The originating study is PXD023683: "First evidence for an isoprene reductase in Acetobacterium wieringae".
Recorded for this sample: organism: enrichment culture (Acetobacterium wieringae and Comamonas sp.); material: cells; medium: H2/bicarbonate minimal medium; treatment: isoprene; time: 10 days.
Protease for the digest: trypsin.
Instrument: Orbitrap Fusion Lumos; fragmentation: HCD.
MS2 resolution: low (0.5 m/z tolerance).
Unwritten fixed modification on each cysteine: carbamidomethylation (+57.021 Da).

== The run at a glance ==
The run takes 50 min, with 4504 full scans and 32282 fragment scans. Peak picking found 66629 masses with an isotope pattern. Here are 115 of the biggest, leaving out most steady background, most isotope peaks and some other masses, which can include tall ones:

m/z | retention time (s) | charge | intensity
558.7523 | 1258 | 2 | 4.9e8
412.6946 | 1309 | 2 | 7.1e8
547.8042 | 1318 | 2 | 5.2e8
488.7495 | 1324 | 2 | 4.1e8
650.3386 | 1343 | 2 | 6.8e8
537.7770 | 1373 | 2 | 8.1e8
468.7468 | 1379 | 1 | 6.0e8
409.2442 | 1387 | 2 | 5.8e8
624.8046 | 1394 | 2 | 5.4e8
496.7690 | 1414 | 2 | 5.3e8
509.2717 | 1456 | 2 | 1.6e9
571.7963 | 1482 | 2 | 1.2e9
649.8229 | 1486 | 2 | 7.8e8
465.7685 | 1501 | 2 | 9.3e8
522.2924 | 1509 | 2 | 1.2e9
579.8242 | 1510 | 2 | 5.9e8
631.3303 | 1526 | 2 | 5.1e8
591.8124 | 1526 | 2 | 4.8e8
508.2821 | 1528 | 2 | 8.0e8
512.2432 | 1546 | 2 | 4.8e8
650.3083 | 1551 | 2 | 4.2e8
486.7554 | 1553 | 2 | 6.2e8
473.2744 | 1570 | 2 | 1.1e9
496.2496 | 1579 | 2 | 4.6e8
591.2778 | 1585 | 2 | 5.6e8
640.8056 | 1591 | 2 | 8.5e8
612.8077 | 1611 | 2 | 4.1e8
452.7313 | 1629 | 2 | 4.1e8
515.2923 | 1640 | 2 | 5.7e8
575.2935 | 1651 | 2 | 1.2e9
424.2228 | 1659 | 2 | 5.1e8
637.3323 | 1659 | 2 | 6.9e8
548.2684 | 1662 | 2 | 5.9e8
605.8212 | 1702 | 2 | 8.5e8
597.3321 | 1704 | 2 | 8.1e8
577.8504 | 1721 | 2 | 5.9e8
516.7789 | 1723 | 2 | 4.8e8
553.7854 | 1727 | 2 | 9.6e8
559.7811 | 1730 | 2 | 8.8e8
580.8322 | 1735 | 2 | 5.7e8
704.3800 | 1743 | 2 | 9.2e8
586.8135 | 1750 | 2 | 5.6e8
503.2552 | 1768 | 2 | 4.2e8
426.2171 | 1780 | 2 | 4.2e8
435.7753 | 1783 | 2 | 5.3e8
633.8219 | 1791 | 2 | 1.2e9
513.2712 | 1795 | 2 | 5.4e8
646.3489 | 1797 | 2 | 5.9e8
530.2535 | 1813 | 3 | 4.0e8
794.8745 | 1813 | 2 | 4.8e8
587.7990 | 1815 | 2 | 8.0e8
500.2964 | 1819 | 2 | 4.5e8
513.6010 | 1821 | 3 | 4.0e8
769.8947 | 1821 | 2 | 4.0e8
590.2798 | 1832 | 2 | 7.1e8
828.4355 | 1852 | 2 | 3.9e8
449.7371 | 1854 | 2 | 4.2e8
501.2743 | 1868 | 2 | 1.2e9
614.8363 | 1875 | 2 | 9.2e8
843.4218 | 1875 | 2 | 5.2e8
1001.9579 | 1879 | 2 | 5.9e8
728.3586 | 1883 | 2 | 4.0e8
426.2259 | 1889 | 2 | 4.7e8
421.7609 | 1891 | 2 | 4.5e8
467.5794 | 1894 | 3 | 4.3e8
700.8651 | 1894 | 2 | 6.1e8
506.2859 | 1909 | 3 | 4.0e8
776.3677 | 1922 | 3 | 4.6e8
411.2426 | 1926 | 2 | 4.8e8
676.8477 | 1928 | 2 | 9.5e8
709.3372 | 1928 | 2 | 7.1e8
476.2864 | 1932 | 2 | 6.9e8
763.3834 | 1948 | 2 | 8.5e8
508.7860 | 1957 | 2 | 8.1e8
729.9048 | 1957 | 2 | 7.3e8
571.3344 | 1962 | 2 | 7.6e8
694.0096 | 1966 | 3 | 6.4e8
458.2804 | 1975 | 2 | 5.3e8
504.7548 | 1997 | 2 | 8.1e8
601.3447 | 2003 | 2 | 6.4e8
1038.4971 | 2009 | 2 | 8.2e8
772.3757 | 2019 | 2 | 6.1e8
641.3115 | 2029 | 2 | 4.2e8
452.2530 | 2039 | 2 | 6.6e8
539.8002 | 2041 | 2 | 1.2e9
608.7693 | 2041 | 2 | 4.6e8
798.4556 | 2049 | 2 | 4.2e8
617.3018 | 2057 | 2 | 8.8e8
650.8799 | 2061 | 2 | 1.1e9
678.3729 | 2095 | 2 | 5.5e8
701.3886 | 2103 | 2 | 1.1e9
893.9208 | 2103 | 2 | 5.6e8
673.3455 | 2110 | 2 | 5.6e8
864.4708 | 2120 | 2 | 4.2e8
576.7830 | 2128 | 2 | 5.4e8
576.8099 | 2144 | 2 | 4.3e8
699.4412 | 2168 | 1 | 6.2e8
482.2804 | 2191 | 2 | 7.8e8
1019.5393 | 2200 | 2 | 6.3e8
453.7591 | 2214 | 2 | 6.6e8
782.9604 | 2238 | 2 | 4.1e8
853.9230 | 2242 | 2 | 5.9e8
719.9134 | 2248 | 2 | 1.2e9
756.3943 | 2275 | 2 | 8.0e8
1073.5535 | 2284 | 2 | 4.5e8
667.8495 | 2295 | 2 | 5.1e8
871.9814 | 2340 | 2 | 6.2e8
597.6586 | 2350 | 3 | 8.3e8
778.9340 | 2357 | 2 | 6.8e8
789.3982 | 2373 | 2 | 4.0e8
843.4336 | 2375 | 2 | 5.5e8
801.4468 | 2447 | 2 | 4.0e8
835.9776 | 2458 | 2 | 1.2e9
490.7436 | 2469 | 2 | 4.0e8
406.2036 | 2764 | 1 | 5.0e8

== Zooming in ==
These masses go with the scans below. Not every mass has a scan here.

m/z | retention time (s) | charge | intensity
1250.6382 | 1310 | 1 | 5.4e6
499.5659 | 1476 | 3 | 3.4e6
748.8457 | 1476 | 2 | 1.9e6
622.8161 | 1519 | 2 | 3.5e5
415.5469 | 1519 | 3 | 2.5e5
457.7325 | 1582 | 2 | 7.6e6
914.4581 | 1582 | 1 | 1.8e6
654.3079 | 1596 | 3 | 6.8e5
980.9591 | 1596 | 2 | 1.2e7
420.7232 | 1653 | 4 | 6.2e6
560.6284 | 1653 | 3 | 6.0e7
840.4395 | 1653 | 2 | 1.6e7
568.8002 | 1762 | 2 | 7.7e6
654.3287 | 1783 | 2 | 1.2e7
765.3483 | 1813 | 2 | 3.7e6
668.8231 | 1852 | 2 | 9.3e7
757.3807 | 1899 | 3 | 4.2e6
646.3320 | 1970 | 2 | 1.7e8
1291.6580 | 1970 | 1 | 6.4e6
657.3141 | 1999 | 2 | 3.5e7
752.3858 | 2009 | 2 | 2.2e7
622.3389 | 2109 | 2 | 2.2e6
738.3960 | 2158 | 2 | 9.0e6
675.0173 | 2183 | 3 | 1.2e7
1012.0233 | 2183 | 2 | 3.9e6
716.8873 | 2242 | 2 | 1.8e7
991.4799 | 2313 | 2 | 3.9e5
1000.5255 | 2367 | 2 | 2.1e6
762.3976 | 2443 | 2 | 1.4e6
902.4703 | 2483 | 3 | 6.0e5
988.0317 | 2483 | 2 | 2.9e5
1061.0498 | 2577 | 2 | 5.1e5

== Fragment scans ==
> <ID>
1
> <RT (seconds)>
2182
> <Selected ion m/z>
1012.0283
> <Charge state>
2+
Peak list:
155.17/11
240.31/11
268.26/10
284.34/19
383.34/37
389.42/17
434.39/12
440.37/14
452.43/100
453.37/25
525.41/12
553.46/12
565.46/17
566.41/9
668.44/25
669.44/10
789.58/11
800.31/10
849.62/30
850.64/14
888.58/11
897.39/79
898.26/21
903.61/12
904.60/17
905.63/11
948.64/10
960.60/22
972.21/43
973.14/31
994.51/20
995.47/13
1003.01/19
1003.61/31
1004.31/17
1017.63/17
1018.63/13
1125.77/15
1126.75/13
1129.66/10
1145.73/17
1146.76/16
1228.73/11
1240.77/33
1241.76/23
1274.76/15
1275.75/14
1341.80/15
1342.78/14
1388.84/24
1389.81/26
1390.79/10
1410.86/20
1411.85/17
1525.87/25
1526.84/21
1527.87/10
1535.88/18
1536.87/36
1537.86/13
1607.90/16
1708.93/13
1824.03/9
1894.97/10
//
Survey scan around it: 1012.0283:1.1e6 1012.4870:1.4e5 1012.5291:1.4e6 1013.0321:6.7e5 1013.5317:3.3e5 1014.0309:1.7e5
Assignment: ETPGIDGIDLYGQVIPAHK
Posterior probability: 0.99
Matched peaks: 284.34 = y2 | 434.39 = y4-18 | 452.43 = y4 | 453.37 = y4 iso1 | 565.46 = y5 | 668.44 = y12-18^2 | 849.62 = y8 | 850.64 = y8 iso1 | 897.39 = y17^2 | 1003.01 = precursor-18^2 | 1125.77 = y10 | 1126.75 = y10 iso1 | 1240.77 = y11 | 1241.76 = y11 iso1 | 1341.80 = b13-18 | 1342.78 = b13-18 iso1 | 1410.86 = y13 | 1411.85 = y13 iso1 | 1525.87 = y14 | 1526.84 = y14 iso1

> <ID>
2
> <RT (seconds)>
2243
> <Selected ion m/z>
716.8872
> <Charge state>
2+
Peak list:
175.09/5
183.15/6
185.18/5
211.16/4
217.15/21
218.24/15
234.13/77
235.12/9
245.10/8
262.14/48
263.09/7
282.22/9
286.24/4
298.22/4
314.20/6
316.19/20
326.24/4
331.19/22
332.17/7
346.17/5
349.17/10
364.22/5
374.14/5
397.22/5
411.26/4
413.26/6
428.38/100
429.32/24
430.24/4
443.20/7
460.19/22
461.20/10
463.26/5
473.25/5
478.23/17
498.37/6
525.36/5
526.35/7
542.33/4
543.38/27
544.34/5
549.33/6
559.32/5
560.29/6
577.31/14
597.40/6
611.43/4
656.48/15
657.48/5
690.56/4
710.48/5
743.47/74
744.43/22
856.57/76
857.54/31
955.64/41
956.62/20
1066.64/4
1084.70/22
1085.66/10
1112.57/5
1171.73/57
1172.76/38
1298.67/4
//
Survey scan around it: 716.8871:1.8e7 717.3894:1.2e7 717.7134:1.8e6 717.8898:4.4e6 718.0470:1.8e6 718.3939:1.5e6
Assignment: NFSEVISIDPIAK
Posterior probability: 0.99
Matched peaks: 218.24 = y2 | 234.13 = a2 | 245.10 = b2-17 | 262.14 = b2 | 314.20 = y3-17 | 331.19 = b3-18 or y3 | 349.17 = b3 | 411.26 = y4-17 | 428.38 = y4 | 429.32 = y4 iso1 | 460.19 = b4-18 | 478.23 = b4 | 525.36 = y5-18 | 526.35 = y5-17 | 543.38 = y5 | 544.34 = y5 iso1 | 549.33 = a5 | 559.32 = b5-18 | 560.29 = b5-17 | 577.31 = b5 | 656.48 = y6 | 657.48 = y6 iso1 | 743.47 = y7 | 744.43 = y7 iso1 | 856.57 = y8 | 857.54 = y8 iso1 | 955.64 = y9 | 956.62 = y9 iso1 | 1066.64 = y10-18 | 1084.70 = y10 | 1085.66 = y10 iso1 | 1171.73 = y11 | 1172.76 = y11 iso1

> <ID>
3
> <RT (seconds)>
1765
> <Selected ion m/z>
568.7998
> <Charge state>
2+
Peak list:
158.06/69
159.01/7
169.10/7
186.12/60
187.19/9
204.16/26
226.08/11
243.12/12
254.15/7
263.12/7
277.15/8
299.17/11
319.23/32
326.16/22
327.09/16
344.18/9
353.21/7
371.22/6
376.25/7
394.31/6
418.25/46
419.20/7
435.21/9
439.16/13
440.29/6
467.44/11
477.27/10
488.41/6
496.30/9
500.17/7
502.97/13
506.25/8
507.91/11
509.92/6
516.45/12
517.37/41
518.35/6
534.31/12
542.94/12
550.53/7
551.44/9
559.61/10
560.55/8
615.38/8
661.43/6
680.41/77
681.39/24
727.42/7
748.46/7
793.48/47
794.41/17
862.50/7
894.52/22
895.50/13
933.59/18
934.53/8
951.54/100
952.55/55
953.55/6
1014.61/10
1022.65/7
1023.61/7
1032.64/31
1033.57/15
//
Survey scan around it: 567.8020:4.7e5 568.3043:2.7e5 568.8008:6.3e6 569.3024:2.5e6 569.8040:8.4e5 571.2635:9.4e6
Assignment: NAGTLYVVDGK
Posterior probability: 0.99
Matched peaks: 158.06 = a2 | 169.10 = b2-17 | 186.12 = b2 | 204.16 = y2 | 226.08 = b3-17 | 243.12 = b3 | 319.23 = y3 | 326.16 = b4-18 | 344.18 = b4 | 418.25 = y4 | 419.20 = y4 iso1 | 502.97 = y10-18^2 | 517.37 = y5 | 518.35 = y5 iso1 | 680.41 = y6 | 681.39 = y6 iso1 | 793.48 = y7 | 794.41 = y7 iso1 | 894.52 = y8 | 895.50 = y8 iso1 | 933.59 = b9 | 951.54 = y9 | 952.55 = y9 iso1 | 1022.65 = y10

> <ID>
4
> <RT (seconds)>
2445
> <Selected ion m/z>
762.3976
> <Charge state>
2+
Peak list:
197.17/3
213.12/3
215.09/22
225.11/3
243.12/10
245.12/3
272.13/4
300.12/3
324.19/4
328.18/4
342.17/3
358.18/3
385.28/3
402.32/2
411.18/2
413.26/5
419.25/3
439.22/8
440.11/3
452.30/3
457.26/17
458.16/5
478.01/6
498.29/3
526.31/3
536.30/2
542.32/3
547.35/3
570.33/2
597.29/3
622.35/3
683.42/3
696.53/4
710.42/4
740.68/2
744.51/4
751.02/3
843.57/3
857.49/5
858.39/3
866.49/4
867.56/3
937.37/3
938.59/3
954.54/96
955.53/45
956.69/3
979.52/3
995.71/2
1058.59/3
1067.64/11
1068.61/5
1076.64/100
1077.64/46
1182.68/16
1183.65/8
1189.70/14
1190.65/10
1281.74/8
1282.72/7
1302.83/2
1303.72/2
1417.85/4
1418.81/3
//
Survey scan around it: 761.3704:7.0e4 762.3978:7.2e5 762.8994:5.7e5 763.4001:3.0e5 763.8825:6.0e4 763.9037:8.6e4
Assignment: EIVDIPFYQFPR
Posterior probability: 0.99
Matched peaks: 215.09 = a2 | 225.11 = b2-18 | 243.12 = b2 | 272.13 = y2 | 324.19 = b3-18 | 342.17 = b3 | 402.32 = y3-17 | 419.25 = y3 | 439.22 = b4-18 | 440.11 = b4-18 iso1 | 457.26 = b4 | 458.16 = b4 iso1 | 542.32 = a5 | 547.35 = y4 | 570.33 = b5 | 710.42 = y5 | 857.49 = y6 | 858.39 = y6 iso1 | 954.54 = y7 | 955.53 = y7 iso1 | 1067.64 = y8 | 1068.61 = y8 iso1 | 1182.68 = y9 | 1183.65 = y9 iso1 | 1281.74 = y10 | 1282.72 = y10 iso1

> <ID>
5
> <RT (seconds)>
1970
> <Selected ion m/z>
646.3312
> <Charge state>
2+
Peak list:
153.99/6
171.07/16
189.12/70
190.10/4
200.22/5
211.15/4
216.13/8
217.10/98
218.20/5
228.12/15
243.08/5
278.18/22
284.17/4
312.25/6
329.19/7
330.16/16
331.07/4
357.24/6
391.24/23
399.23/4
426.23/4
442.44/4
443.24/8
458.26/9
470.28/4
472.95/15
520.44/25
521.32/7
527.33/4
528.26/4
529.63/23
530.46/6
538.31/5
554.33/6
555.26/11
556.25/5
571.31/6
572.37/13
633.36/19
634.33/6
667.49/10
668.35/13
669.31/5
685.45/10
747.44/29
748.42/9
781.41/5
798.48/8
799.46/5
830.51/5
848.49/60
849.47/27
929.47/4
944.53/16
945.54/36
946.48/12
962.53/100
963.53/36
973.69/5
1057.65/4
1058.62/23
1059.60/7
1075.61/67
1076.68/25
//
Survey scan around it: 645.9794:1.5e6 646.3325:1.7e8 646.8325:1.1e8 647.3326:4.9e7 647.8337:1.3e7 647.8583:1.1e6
Assignment: SELNTNLEIMK
Posterior probability: 0.99
Matched peaks: 189.12 = a2 | 217.10 = b2 | 278.18 = y2 | 312.25 = b3-18 | 330.16 = b3 | 391.24 = y3 | 426.23 = b4-18 | 472.95 = y8-18^2 | 520.44 = y4 | 521.32 = y4 iso1 | 527.33 = b5-18 | 528.26 = b5-17 | 538.31 = y9^2 | 633.36 = y5 | 634.33 = y5 iso1 | 747.44 = y6 | 748.42 = y6 iso1 | 830.51 = y7-18 | 848.49 = y7 | 849.47 = y7 iso1 | 944.53 = y8-18 | 945.54 = y8-17 | 946.48 = y8-17 iso1 | 962.53 = y8 | 963.53 = y8 iso1 | 1057.65 = y9-18 | 1058.62 = y9-17 | 1059.60 = y9-17 iso1 | 1075.61 = y9 | 1076.68 = y9 iso1

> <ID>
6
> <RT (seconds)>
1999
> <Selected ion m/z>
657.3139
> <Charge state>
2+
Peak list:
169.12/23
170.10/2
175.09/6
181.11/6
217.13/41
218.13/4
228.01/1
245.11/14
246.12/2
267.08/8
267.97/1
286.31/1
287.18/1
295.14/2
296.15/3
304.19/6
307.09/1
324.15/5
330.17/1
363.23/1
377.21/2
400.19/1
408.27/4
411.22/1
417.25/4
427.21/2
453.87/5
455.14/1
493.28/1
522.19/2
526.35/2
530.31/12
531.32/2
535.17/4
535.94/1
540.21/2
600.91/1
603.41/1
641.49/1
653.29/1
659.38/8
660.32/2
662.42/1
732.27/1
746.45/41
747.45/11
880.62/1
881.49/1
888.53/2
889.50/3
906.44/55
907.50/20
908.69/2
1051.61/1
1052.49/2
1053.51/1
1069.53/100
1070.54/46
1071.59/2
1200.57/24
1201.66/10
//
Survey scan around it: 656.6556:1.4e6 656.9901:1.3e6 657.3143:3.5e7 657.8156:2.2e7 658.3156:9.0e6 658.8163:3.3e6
Assignment: IMYCSELLER
Posterior probability: 0.99
Matched peaks: 175.09 = y1 | 217.13 = a2 | 245.11 = b2 | 304.19 = y2 | 408.27 = b3 | 417.25 = y3 | 453.87 = y7^2 | 530.31 = y4 | 531.32 = y4 iso1 | 535.17 = y8^2 | 540.21 = a4 | 659.38 = y5 | 660.32 = y5 iso1 | 746.45 = y6 | 747.45 = y6 iso1 | 889.50 = y7-17 | 906.44 = y7 | 907.50 = y7 iso1 | 1052.49 = y8-17 | 1053.51 = y8-17 iso1 | 1069.53 = y8 | 1070.54 = y8 iso1 | 1200.57 = y9 | 1201.66 = y9 iso1

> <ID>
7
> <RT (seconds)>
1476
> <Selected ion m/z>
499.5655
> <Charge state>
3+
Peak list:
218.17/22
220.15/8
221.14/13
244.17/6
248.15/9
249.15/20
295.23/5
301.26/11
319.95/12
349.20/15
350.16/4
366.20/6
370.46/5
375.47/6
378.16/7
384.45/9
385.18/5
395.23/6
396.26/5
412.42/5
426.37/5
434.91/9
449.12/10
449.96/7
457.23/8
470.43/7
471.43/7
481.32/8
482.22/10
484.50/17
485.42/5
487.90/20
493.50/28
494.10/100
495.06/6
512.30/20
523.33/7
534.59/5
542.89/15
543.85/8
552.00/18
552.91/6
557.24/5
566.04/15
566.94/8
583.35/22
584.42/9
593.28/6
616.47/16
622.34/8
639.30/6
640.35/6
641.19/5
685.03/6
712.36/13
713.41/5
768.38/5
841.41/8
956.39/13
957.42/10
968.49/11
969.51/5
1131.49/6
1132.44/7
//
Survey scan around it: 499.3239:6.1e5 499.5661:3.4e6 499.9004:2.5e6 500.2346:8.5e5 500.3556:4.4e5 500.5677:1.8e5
Assignment: QHFKDEEAYMAK
Posterior probability: 0.99
Matched peaks: 218.17 = y2 | 248.15 = b2-18 | 249.15 = b2-17 | 349.20 = y3 | 350.16 = y3 iso1 | 385.18 = a3 | 395.23 = b3-18 | 457.23 = y11^3 | 512.30 = y4 | 523.33 = b4-18 | 542.89 = y9^2 | 583.35 = y5 | 584.42 = y5 iso1 | 616.47 = y10^2 | 639.30 = b5-17 | 640.35 = b10^2 | 685.03 = y11^2 | 712.36 = y6 | 713.41 = y6 iso1 | 768.38 = b6-17 | 841.41 = y7 | 956.39 = y8 | 957.42 = y8 iso1 | 1131.49 = b9-17

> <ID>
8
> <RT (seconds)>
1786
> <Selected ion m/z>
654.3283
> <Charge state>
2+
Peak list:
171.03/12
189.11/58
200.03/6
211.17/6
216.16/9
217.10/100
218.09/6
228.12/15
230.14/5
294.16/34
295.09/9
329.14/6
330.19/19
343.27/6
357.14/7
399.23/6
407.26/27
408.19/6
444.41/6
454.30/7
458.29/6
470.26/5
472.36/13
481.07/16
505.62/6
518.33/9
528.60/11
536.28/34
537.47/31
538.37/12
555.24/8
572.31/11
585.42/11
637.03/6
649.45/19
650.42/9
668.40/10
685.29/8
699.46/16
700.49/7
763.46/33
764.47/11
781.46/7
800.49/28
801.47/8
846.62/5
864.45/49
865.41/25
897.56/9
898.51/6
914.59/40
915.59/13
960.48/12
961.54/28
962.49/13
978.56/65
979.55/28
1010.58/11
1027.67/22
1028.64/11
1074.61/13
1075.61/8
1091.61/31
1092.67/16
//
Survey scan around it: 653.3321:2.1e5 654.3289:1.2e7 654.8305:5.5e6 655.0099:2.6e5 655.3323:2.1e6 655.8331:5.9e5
Compared with scan 5, the neutral mass is about 15.99 Da heavier. The peaks in common include scan 5's b2 and b3. Moved by the same mass: scan 5's y2 to 294.16, y3 to 407.26, y4 to 536.28, y5 to 649.45, y6 to 763.46.
Assignment: SELNTNLEIM[+15.9949]K
Posterior probability: 0.99
Matched peaks: 189.11 = a2 | 200.03 = b2-17 | 217.10 = b2 | 294.16 = y2 | 330.19 = b3 | 407.26 = y3 | 408.19 = y3 iso1 | 444.41 = b4 | 518.33 = y4-18 | 536.28 = y4 | 649.45 = y5 | 650.42 = y5 iso1 | 763.46 = y6 | 764.47 = y6 iso1 | 864.45 = y7 | 865.41 = y7 iso1 | 960.48 = y8-18 | 961.54 = y8-17 | 962.49 = y8-17 iso1 | 978.56 = y8 | 979.55 = y8 iso1 | 1074.61 = y9-17 | 1075.61 = y9-17 iso1 | 1091.61 = y9 | 1092.67 = y9 iso1

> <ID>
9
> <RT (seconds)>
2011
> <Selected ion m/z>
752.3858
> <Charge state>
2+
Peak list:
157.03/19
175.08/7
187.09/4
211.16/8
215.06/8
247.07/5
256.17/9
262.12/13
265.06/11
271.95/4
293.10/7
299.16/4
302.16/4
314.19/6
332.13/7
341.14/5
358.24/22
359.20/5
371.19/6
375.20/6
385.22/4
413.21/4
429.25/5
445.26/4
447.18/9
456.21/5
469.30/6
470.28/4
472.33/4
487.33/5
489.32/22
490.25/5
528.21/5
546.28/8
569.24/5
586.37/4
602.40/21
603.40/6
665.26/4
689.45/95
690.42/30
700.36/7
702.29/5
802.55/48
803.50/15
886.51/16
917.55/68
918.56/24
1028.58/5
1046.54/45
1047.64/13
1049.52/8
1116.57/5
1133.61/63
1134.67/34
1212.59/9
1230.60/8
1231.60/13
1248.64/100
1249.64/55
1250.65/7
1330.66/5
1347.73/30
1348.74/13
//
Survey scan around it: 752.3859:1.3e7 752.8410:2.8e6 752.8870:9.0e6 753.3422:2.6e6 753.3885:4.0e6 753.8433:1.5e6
Assignment: GVVDSEDISLNISR
Posterior probability: 0.99
Matched peaks: 157.03 = b2 | 175.08 = y1 | 256.17 = b3 | 262.12 = y2 | 358.24 = y3-17 | 359.20 = y3-17 iso1 | 371.19 = b4 | 375.20 = y3 | 472.33 = y4-17 | 489.32 = y4 | 490.25 = y4 iso1 | 569.24 = b6-18 | 602.40 = y5 | 603.40 = y5 iso1 | 689.45 = y6 | 690.42 = y6 iso1 | 702.29 = b7 | 802.55 = y7 | 803.50 = y7 iso1 | 917.55 = y8 | 918.56 = y8 iso1 | 1028.58 = y9-18 | 1046.54 = y9 | 1047.64 = y9 iso1 | 1116.57 = y10-17 | 1133.61 = y10 | 1134.67 = y10 iso1 | 1230.60 = y11-18 | 1231.60 = y11-17 | 1248.64 = y11 | 1249.64 = y11 iso1 | 1330.66 = y12-17 | 1347.73 = y12 | 1348.74 = y12 iso1

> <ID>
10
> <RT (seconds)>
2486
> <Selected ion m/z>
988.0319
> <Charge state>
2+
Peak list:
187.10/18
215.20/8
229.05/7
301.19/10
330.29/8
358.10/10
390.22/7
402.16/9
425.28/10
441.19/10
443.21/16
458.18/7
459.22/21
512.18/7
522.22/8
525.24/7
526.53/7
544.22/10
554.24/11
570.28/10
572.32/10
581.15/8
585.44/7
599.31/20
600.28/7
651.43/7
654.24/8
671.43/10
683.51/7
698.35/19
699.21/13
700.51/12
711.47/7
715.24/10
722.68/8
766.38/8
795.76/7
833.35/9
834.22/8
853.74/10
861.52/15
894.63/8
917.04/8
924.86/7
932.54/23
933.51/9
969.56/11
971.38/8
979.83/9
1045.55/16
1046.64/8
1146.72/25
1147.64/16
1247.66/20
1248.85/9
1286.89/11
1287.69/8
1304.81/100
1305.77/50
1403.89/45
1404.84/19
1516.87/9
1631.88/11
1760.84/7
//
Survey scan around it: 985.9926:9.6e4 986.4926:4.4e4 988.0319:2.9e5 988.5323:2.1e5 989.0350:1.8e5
Assignment: TIEDLVGTTIAYVGVGPNR
Posterior probability: 0.99
Matched peaks: 187.10 = a2 | 215.20 = b2 | 425.28 = y4-18 | 441.19 = b4-18 | 443.21 = y4 | 459.22 = b4 | 525.24 = y5-17 | 544.22 = a5 | 554.24 = b5-18 | 572.32 = b5 | 599.31 = y6 | 600.28 = y6 iso1 | 671.43 = b6 | 698.35 = y7 | 711.47 = b7-17 | 861.52 = y8 | 932.54 = y9 | 933.51 = y9 iso1 | 979.83 = precursor-17^2 | 1045.55 = y10 | 1046.64 = y10 iso1 | 1146.72 = y11 | 1147.64 = y11 iso1 | 1247.66 = y12 | 1248.85 = y12 iso1 | 1304.81 = y13 | 1305.77 = y13 iso1 | 1403.89 = y14 | 1404.84 = y14 iso1 | 1516.87 = y15 | 1631.88 = y16 | 1760.84 = y17

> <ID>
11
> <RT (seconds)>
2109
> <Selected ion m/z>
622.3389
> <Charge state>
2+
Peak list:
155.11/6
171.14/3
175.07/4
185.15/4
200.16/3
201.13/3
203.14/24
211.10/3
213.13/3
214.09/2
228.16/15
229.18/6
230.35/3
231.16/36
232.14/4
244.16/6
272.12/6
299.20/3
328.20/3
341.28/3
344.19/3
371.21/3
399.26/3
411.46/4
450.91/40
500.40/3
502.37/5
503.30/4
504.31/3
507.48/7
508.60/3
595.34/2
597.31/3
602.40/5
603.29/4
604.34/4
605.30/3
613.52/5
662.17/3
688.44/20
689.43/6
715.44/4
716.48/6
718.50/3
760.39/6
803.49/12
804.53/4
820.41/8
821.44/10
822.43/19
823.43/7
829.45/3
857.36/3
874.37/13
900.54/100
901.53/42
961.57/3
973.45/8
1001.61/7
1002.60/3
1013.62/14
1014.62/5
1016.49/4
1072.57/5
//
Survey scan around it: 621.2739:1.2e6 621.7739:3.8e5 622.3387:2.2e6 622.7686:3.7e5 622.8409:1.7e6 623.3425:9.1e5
Assignment: VMIPDGETILR
Posterior probability: 0.95
Matched peaks: 175.07 = y1 | 203.14 = a2 | 213.13 = b2-18 | 231.16 = b2 | 344.19 = b3 | 450.91 = y8^2 | 502.37 = y4 | 595.34 = b6-18 | 688.44 = y6 | 689.43 = y6 iso1 | 803.49 = y7 | 804.53 = y7 iso1 | 900.54 = y8 | 901.53 = y8 iso1 | 1013.62 = y9 | 1014.62 = y9 iso1

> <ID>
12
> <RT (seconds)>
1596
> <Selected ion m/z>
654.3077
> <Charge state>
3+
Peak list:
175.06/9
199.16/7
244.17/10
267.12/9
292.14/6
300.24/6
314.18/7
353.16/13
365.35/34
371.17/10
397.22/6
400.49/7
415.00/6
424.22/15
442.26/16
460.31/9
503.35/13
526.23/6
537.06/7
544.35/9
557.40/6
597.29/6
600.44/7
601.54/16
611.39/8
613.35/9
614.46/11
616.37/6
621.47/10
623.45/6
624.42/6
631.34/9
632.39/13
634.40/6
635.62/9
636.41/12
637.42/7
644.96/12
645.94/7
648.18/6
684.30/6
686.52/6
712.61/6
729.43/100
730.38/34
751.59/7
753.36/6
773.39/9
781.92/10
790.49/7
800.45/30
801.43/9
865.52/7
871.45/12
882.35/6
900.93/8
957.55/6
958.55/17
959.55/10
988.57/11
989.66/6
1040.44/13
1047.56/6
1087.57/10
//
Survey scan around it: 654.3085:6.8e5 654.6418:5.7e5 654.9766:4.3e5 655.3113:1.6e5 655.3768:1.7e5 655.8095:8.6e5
Assignment: ESATAPESTESAAPESQLR
Posterior probability: 0.99
Matched peaks: 175.06 = y1 | 199.16 = b2-18 | 365.35 = y6^2 | 371.17 = b4-18 | 442.26 = b5-18 | 460.31 = b5 | 503.35 = y4 | 544.35 = y10^2 | 557.40 = b6 | 632.39 = y5 | 729.43 = y6 | 730.38 = y6 iso1 | 751.59 = y14^2 | 773.39 = b8 | 800.45 = y7 | 801.43 = y7 iso1 | 871.45 = y8 | 958.55 = y9 | 959.55 = y9 iso1 | 1087.57 = y10

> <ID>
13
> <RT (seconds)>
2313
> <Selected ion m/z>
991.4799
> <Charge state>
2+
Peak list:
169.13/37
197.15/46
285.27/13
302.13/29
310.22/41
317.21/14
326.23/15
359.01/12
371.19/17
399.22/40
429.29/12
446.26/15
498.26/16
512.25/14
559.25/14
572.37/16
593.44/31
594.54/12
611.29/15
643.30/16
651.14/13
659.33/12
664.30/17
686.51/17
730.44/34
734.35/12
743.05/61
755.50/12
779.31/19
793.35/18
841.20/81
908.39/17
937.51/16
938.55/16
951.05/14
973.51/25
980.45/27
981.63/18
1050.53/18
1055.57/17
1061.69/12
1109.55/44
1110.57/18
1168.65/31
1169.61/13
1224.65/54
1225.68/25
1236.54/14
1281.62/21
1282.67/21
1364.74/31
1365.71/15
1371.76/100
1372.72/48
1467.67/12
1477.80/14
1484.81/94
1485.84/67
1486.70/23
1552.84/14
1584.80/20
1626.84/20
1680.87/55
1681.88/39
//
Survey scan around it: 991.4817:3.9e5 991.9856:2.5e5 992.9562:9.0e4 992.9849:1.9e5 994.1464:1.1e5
Assignment: SDVPVLFDESYHFELGK
Posterior probability: 0.99
Matched peaks: 302.13 = b3 | 317.21 = y3 | 371.19 = a4 | 399.22 = b4 | 429.29 = y4-17 | 446.26 = y4 | 498.26 = b5 | 593.44 = y5 | 594.54 = y5 iso1 | 611.29 = b6 | 686.51 = y11^2 or b12-18^2 | 730.44 = y6 | 743.05 = y12^2 | 841.20 = y14^2 | 980.45 = y8 | 981.63 = y8 iso1 | 1109.55 = y9 | 1110.57 = y9 iso1 | 1224.65 = y10 | 1225.68 = y10 iso1 | 1371.76 = y11 | 1372.72 = y11 iso1 | 1467.67 = y12-17 | 1484.81 = y12 | 1485.84 = y12 iso1 | 1680.87 = y14 | 1681.88 = y14 iso1

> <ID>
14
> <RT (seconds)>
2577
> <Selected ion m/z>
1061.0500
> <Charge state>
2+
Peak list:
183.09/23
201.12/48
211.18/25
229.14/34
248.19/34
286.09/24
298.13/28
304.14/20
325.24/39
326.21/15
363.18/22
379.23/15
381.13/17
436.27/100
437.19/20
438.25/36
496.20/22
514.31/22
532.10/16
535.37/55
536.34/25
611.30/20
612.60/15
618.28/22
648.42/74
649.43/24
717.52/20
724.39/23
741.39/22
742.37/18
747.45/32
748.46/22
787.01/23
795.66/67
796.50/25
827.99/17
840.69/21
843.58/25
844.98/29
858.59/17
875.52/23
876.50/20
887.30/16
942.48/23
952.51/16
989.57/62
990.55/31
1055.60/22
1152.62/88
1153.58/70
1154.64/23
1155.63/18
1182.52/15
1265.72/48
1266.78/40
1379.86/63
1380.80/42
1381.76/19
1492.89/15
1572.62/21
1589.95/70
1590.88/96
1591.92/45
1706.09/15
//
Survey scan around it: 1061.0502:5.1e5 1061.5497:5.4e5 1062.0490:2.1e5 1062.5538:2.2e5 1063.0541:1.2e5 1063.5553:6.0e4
Assignment: EVSTDPLNLYNQVLVGMTK
Posterior probability: 0.99
Matched peaks: 201.12 = a2 | 211.18 = b2-18 | 229.14 = b2 | 248.19 = y2 | 298.13 = b3-18 | 379.23 = y3 | 436.27 = y4 | 437.19 = y4 iso1 | 514.31 = b5-18 | 535.37 = y5 | 536.34 = y5 iso1 | 611.30 = b6-18 | 648.42 = y6 | 649.43 = y6 iso1 | 724.39 = b7-18 | 742.37 = b7 | 747.45 = y7 | 795.66 = y14^2 | 858.59 = y8-17 | 875.52 = y8 | 952.51 = b9-17 | 989.57 = y9 | 990.55 = y9 iso1 | 1152.62 = y10 | 1153.58 = y10 iso1 | 1265.72 = y11 | 1266.78 = y11 iso1 | 1379.86 = y12 | 1380.80 = y12 iso1 | 1492.89 = y13 | 1589.95 = y14

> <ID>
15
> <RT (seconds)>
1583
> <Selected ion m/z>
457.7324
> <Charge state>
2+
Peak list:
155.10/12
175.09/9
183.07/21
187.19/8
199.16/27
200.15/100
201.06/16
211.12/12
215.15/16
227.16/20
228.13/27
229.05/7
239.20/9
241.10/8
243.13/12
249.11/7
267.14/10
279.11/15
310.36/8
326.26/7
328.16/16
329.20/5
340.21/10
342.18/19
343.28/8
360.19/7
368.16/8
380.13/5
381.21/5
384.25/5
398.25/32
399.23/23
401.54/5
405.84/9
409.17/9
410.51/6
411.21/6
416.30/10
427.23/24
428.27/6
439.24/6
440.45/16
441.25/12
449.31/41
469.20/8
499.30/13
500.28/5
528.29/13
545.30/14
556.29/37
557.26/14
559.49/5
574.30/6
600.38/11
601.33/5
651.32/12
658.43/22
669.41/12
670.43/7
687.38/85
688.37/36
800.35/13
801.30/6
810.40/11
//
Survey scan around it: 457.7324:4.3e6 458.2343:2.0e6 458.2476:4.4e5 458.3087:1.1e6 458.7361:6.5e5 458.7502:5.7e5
Assignment: NLSTTHEI
Posterior probability: 0.95
Matched peaks: 200.15 = a2 | 211.12 = b2-17 | 228.13 = b2 | 243.13 = y2-18 | 398.25 = y3 | 416.30 = b4 | 499.30 = y4 | 600.38 = y5 | 601.33 = y5 iso1 | 669.41 = y6-18 | 687.38 = y6 | 688.37 = y6 iso1 | 800.35 = y7 | 801.30 = y7 iso1

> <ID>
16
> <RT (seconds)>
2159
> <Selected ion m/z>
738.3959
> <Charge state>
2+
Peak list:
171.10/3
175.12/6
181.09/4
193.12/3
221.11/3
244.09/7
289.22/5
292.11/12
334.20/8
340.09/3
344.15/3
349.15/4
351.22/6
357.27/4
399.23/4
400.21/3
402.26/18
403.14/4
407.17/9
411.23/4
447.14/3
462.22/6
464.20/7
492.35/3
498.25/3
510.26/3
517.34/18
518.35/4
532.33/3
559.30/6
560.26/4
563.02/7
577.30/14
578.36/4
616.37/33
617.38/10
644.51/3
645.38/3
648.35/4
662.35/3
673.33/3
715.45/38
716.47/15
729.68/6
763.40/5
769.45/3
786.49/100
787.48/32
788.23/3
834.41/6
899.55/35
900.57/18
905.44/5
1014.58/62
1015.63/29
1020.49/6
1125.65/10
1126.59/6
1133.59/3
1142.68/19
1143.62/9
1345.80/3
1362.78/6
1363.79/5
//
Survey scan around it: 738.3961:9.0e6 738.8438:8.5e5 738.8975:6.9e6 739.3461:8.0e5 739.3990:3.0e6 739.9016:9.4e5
Assignment: LGYQDIAVVDLNR
Posterior probability: 0.99
Matched peaks: 171.10 = b2 | 175.12 = y1 | 289.22 = y2 | 334.20 = b3 | 402.26 = y3 | 403.14 = y3 iso1 | 462.22 = b4 | 517.34 = y4 | 518.35 = y4 iso1 | 559.30 = b5-18 | 577.30 = b5 | 578.36 = b5 iso1 | 616.37 = y5 | 617.38 = y5 iso1 | 662.35 = a6 | 673.33 = b6-17 | 715.45 = y6 | 716.47 = y6 iso1 | 769.45 = y7-17 | 786.49 = y7 | 787.48 = y7 iso1 | 899.55 = y8 | 900.57 = y8 iso1 | 1014.58 = y9 | 1015.63 = y9 iso1 | 1125.65 = y10-17 | 1126.59 = y10-17 iso1 | 1142.68 = y10 | 1143.62 = y10 iso1 | 1345.80 = y12-17 | 1362.78 = y12 | 1363.79 = y12 iso1

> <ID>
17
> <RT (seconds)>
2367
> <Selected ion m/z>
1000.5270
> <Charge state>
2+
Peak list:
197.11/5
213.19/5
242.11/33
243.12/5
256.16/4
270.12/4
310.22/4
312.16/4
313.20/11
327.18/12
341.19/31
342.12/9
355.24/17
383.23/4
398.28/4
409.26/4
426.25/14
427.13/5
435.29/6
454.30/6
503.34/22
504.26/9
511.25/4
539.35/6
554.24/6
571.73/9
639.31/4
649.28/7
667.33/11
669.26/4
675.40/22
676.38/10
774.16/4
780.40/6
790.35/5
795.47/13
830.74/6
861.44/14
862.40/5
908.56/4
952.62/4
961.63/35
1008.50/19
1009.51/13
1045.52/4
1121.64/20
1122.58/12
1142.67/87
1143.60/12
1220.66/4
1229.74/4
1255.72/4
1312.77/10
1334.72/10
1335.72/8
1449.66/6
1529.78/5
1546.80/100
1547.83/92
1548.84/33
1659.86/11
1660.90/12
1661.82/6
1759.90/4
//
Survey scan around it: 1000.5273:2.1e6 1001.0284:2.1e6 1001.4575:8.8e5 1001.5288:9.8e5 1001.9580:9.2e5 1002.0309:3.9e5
Assignment: AAVVLPDNVLFADGDGASIR
Posterior probability: 0.99
Matched peaks: 242.11 = b3 | 313.20 = a4 | 341.19 = b4 | 426.25 = a5 | 454.30 = b5 | 503.34 = y5 | 504.26 = y5 iso1 | 675.40 = y7 | 676.38 = y7 iso1 | 774.16 = y15^2 | 780.40 = b8 | 790.35 = y8 | 830.74 = y16^2 | 861.44 = y9 | 1008.50 = y10 | 1009.51 = y10 iso1 | 1121.64 = y11 | 1122.58 = y11 iso1 | 1220.66 = y12 | 1334.72 = y13 | 1335.72 = y13 iso1 | 1449.66 = y14 | 1529.78 = y15-17 | 1546.80 = y15 | 1547.83 = y15 iso1 | 1659.86 = y16 | 1660.90 = y16 iso1

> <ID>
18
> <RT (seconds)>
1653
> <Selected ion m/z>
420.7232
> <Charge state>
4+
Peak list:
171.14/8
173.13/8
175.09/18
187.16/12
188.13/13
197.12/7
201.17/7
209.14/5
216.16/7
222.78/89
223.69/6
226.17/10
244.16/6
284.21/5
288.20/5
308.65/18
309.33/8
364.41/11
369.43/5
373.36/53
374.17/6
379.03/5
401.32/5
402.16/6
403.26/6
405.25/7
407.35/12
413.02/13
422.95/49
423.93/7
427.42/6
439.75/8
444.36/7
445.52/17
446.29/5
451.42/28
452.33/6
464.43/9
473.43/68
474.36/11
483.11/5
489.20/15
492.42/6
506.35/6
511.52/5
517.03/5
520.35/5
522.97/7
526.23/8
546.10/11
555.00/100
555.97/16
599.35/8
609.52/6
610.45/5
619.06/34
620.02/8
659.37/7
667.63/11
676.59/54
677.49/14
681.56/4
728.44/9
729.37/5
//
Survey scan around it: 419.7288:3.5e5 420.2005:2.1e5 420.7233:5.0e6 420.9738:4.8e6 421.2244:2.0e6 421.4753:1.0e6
Assignment: NTIDKYTVEGDLRR
Posterior probability: 0.99
Matched peaks: 175.09 = y1 | 188.13 = a2 | 216.16 = b2 | 222.78 = y3^2 or b4^2 | 308.65 = y5^2 | 373.36 = y6^2 | 413.02 = y10^3 | 422.95 = y7^2 | 451.42 = y11^3 | 464.43 = y8-18^2 | 473.43 = y8^2 | 489.20 = y12^3 | 555.00 = y9^2 | 619.06 = y10^2 or b11^2 | 676.59 = y11^2 | 728.44 = y6-17 | 729.37 = y6-17 iso1

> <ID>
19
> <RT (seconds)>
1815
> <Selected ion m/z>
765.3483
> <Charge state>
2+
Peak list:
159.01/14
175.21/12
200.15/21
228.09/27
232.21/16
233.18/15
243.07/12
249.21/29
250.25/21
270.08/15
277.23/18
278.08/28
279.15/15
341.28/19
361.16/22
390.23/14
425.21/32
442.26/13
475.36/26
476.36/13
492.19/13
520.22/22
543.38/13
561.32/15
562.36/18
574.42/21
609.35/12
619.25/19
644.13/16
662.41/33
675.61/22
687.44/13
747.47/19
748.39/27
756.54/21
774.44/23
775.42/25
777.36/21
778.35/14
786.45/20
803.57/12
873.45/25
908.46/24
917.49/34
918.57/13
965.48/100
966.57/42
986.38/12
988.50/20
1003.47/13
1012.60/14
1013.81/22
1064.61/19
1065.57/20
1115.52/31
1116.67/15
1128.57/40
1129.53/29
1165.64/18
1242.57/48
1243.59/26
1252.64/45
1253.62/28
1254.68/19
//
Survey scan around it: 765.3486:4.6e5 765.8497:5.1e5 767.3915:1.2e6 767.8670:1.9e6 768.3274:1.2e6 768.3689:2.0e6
Assignment: SSINYGMDTSIEGR
Posterior probability: 0.99
Matched peaks: 175.21 = y1 or b2 | 232.21 = y2 | 361.16 = y3 | 561.32 = y5 | 662.41 = y6 | 756.54 = precursor-18^2 | 777.36 = y7 | 778.35 = y7 iso1 | 908.46 = y8 | 965.48 = y9 | 966.57 = y9 iso1 | 1128.57 = y10 | 1129.53 = y10 iso1 | 1242.57 = y11 | 1243.59 = y11 iso1

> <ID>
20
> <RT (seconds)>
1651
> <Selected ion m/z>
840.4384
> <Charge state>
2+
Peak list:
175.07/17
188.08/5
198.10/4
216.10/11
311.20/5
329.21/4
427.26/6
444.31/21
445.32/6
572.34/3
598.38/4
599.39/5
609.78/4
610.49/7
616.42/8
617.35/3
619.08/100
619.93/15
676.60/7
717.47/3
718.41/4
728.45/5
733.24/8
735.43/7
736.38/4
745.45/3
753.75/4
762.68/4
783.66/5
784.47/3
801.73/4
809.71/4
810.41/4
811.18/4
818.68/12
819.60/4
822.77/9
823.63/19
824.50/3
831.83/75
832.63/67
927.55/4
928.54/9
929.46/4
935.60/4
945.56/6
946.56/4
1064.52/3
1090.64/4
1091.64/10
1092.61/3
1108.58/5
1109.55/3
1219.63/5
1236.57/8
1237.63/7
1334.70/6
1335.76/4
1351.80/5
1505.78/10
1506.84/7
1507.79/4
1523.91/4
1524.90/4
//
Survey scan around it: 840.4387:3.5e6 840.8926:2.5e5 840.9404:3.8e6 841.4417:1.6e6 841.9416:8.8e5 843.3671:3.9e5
Assignment: NTIDKYTVEGDLRR
Posterior probability: 0.99
Matched peaks: 175.07 = y1 | 188.08 = a2 | 198.10 = b2-18 | 216.10 = b2 | 311.20 = b3-18 | 329.21 = b3 | 444.31 = y3 or b4 | 572.34 = b5 | 598.38 = y5-18 | 599.39 = y5-17 | 616.42 = y5 | 617.35 = y5 iso1 | 619.08 = y10^2 or b11^2 | 717.47 = b6-18 | 718.41 = b6-17 | 728.45 = y6-17 | 735.43 = b6 | 736.38 = b6 iso1 | 745.45 = y6 | 831.83 = precursor-18^2 | 927.55 = y8-18 | 928.54 = y8-17 | 929.46 = y8-17 iso1 | 935.60 = b8 | 945.56 = y8 | 946.56 = y8 iso1 | 1064.52 = b9 | 1090.64 = y9-18 | 1091.64 = y9-17 | 1092.61 = y9-17 iso1 | 1108.58 = y9 | 1109.55 = y9 iso1 | 1236.57 = b11 | 1237.63 = b11 iso1 | 1334.70 = y11-17 | 1335.76 = y11-17 iso1 | 1351.80 = y11 | 1505.78 = b13 | 1506.84 = b13 iso1

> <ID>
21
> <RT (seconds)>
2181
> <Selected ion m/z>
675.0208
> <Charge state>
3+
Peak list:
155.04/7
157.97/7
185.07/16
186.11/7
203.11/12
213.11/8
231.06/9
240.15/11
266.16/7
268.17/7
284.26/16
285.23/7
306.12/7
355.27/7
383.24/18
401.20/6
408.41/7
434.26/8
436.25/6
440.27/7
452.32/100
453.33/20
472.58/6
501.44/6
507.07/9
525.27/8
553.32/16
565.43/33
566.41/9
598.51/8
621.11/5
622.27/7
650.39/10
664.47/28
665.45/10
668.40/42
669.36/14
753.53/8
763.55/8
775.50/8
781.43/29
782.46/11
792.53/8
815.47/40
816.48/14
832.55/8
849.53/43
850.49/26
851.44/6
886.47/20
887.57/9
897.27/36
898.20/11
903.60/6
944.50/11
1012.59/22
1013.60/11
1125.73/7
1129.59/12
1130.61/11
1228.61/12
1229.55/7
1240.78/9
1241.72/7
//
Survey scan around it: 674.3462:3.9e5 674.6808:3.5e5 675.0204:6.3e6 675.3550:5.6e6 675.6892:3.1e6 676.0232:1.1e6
Same neutral mass as scan 1, in a different charge state and at about the same time. Recurring here: scan 1's y2, y4, y5, y8, y10, y11 and y17^2.
Assignment: ETPGIDGIDLYGQVIPAHK
Posterior probability: 0.99
Matched peaks: 203.11 = a2 | 213.11 = b2-18 | 231.06 = b2 | 266.16 = y2-18 | 284.26 = y2 | 355.27 = y3 | 434.26 = y4-18 | 452.32 = y4 | 453.33 = y4 iso1 | 507.07 = y9^2 | 565.43 = y5 | 566.41 = y5 iso1 | 598.51 = y17^3 | 621.11 = y11^2 | 664.47 = y6 | 665.45 = y6 iso1 | 763.55 = y14^2 | 775.50 = y7-17 | 792.53 = y7 | 832.55 = y8-17 | 849.53 = y8 | 850.49 = y8 iso1 | 897.27 = y17^2 | 1012.59 = y9 | 1013.60 = y9 iso1 | 1125.73 = y10 | 1240.78 = y11 | 1241.72 = y11 iso1

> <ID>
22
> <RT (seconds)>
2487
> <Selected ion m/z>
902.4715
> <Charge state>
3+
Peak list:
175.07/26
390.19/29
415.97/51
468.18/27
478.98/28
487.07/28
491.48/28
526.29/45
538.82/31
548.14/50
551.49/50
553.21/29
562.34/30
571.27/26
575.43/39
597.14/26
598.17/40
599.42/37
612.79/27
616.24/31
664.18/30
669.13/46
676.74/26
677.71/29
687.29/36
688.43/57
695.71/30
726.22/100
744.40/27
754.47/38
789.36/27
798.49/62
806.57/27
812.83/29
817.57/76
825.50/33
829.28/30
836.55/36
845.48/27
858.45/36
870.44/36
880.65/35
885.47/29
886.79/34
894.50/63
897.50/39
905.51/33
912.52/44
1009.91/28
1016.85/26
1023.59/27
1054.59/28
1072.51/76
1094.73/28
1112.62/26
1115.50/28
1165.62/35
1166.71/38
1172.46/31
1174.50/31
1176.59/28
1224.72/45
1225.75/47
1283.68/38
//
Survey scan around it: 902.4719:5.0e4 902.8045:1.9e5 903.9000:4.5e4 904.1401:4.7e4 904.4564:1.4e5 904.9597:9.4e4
Assignment: ENEKDLEDVPNVVLEALHIQSVSK
Posterior probability: 0.90
Matched peaks: 612.79 = y11^2 | 616.24 = b5 | 798.49 = y7 | 817.57 = y15^2 | 858.45 = b7 | 1054.59 = b9-18 | 1072.51 = b9 | 1224.72 = y11 | 1283.68 = b11

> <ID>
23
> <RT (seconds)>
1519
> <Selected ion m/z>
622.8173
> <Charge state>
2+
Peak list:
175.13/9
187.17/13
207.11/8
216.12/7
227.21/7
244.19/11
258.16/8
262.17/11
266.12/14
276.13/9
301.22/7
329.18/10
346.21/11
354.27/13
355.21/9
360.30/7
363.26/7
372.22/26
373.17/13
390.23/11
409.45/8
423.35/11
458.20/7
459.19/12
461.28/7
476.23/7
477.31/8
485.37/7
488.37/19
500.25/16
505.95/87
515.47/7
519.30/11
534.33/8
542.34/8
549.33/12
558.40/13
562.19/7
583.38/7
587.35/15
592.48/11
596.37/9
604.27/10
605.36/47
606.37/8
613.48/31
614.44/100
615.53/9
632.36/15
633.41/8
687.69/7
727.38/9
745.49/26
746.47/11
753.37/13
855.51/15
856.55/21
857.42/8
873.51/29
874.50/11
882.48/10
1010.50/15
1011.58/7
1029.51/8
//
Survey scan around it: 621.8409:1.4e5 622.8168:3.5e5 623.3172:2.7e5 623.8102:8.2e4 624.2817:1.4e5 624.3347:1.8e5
Assignment: AYHQLLENEK
Posterior probability: 0.99
Matched peaks: 207.11 = a2 | 258.16 = y2-18 | 276.13 = y2 | 354.27 = b3-18 | 372.22 = b3 | 390.23 = y3 | 485.37 = b8^2 | 500.25 = b4 | 505.95 = y8^2 | 519.30 = y4 | 587.35 = y9^2 | 596.37 = b5-17 | 632.36 = y5 | 633.41 = y5 iso1 | 745.49 = y6 | 746.47 = y6 iso1 | 855.51 = b7 | 873.51 = y7 | 874.50 = y7 iso1 | 1010.50 = y8 | 1011.58 = y8 iso1

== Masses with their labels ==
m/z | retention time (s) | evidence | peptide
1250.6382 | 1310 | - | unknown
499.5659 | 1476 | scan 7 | QHFKDEEAYMAK
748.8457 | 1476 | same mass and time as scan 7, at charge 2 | QHFKDEEAYMAK
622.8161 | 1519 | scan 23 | AYHQLLENEK
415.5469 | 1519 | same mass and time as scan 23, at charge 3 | AYHQLLENEK
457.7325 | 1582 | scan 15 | NLSTTHEI
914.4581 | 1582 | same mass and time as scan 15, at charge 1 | NLSTTHEI
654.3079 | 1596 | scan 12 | ESATAPESTESAAPESQLR
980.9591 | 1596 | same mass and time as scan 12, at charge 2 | ESATAPESTESAAPESQLR
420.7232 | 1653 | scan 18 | NTIDKYTVEGDLRR
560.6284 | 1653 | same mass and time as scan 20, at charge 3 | NTIDKYTVEGDLRR
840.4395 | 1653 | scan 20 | NTIDKYTVEGDLRR
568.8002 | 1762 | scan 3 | NAGTLYVVDGK
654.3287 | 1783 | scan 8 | SELNTNLEIM[+15.9949]K
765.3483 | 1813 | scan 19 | SSINYGMDTSIEGR
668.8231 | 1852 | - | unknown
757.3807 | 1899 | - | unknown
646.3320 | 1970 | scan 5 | SELNTNLEIMK
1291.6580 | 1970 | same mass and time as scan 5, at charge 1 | SELNTNLEIMK
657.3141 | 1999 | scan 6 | IMYCSELLER
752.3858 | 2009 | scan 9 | GVVDSEDISLNISR
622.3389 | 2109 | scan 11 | VMIPDGETILR
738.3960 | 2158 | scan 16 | LGYQDIAVVDLNR
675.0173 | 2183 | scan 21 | ETPGIDGIDLYGQVIPAHK
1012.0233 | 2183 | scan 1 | ETPGIDGIDLYGQVIPAHK
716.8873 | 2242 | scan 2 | NFSEVISIDPIAK
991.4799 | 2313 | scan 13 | SDVPVLFDESYHFELGK
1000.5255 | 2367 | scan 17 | AAVVLPDNVLFADGDGASIR
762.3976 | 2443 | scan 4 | EIVDIPFYQFPR
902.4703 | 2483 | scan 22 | ENEKDLEDVPNVVLEALHIQSVSK
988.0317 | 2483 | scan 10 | TIEDLVGTTIAYVGVGPNR
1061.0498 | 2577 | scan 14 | EVSTDPLNLYNQVLVGMTK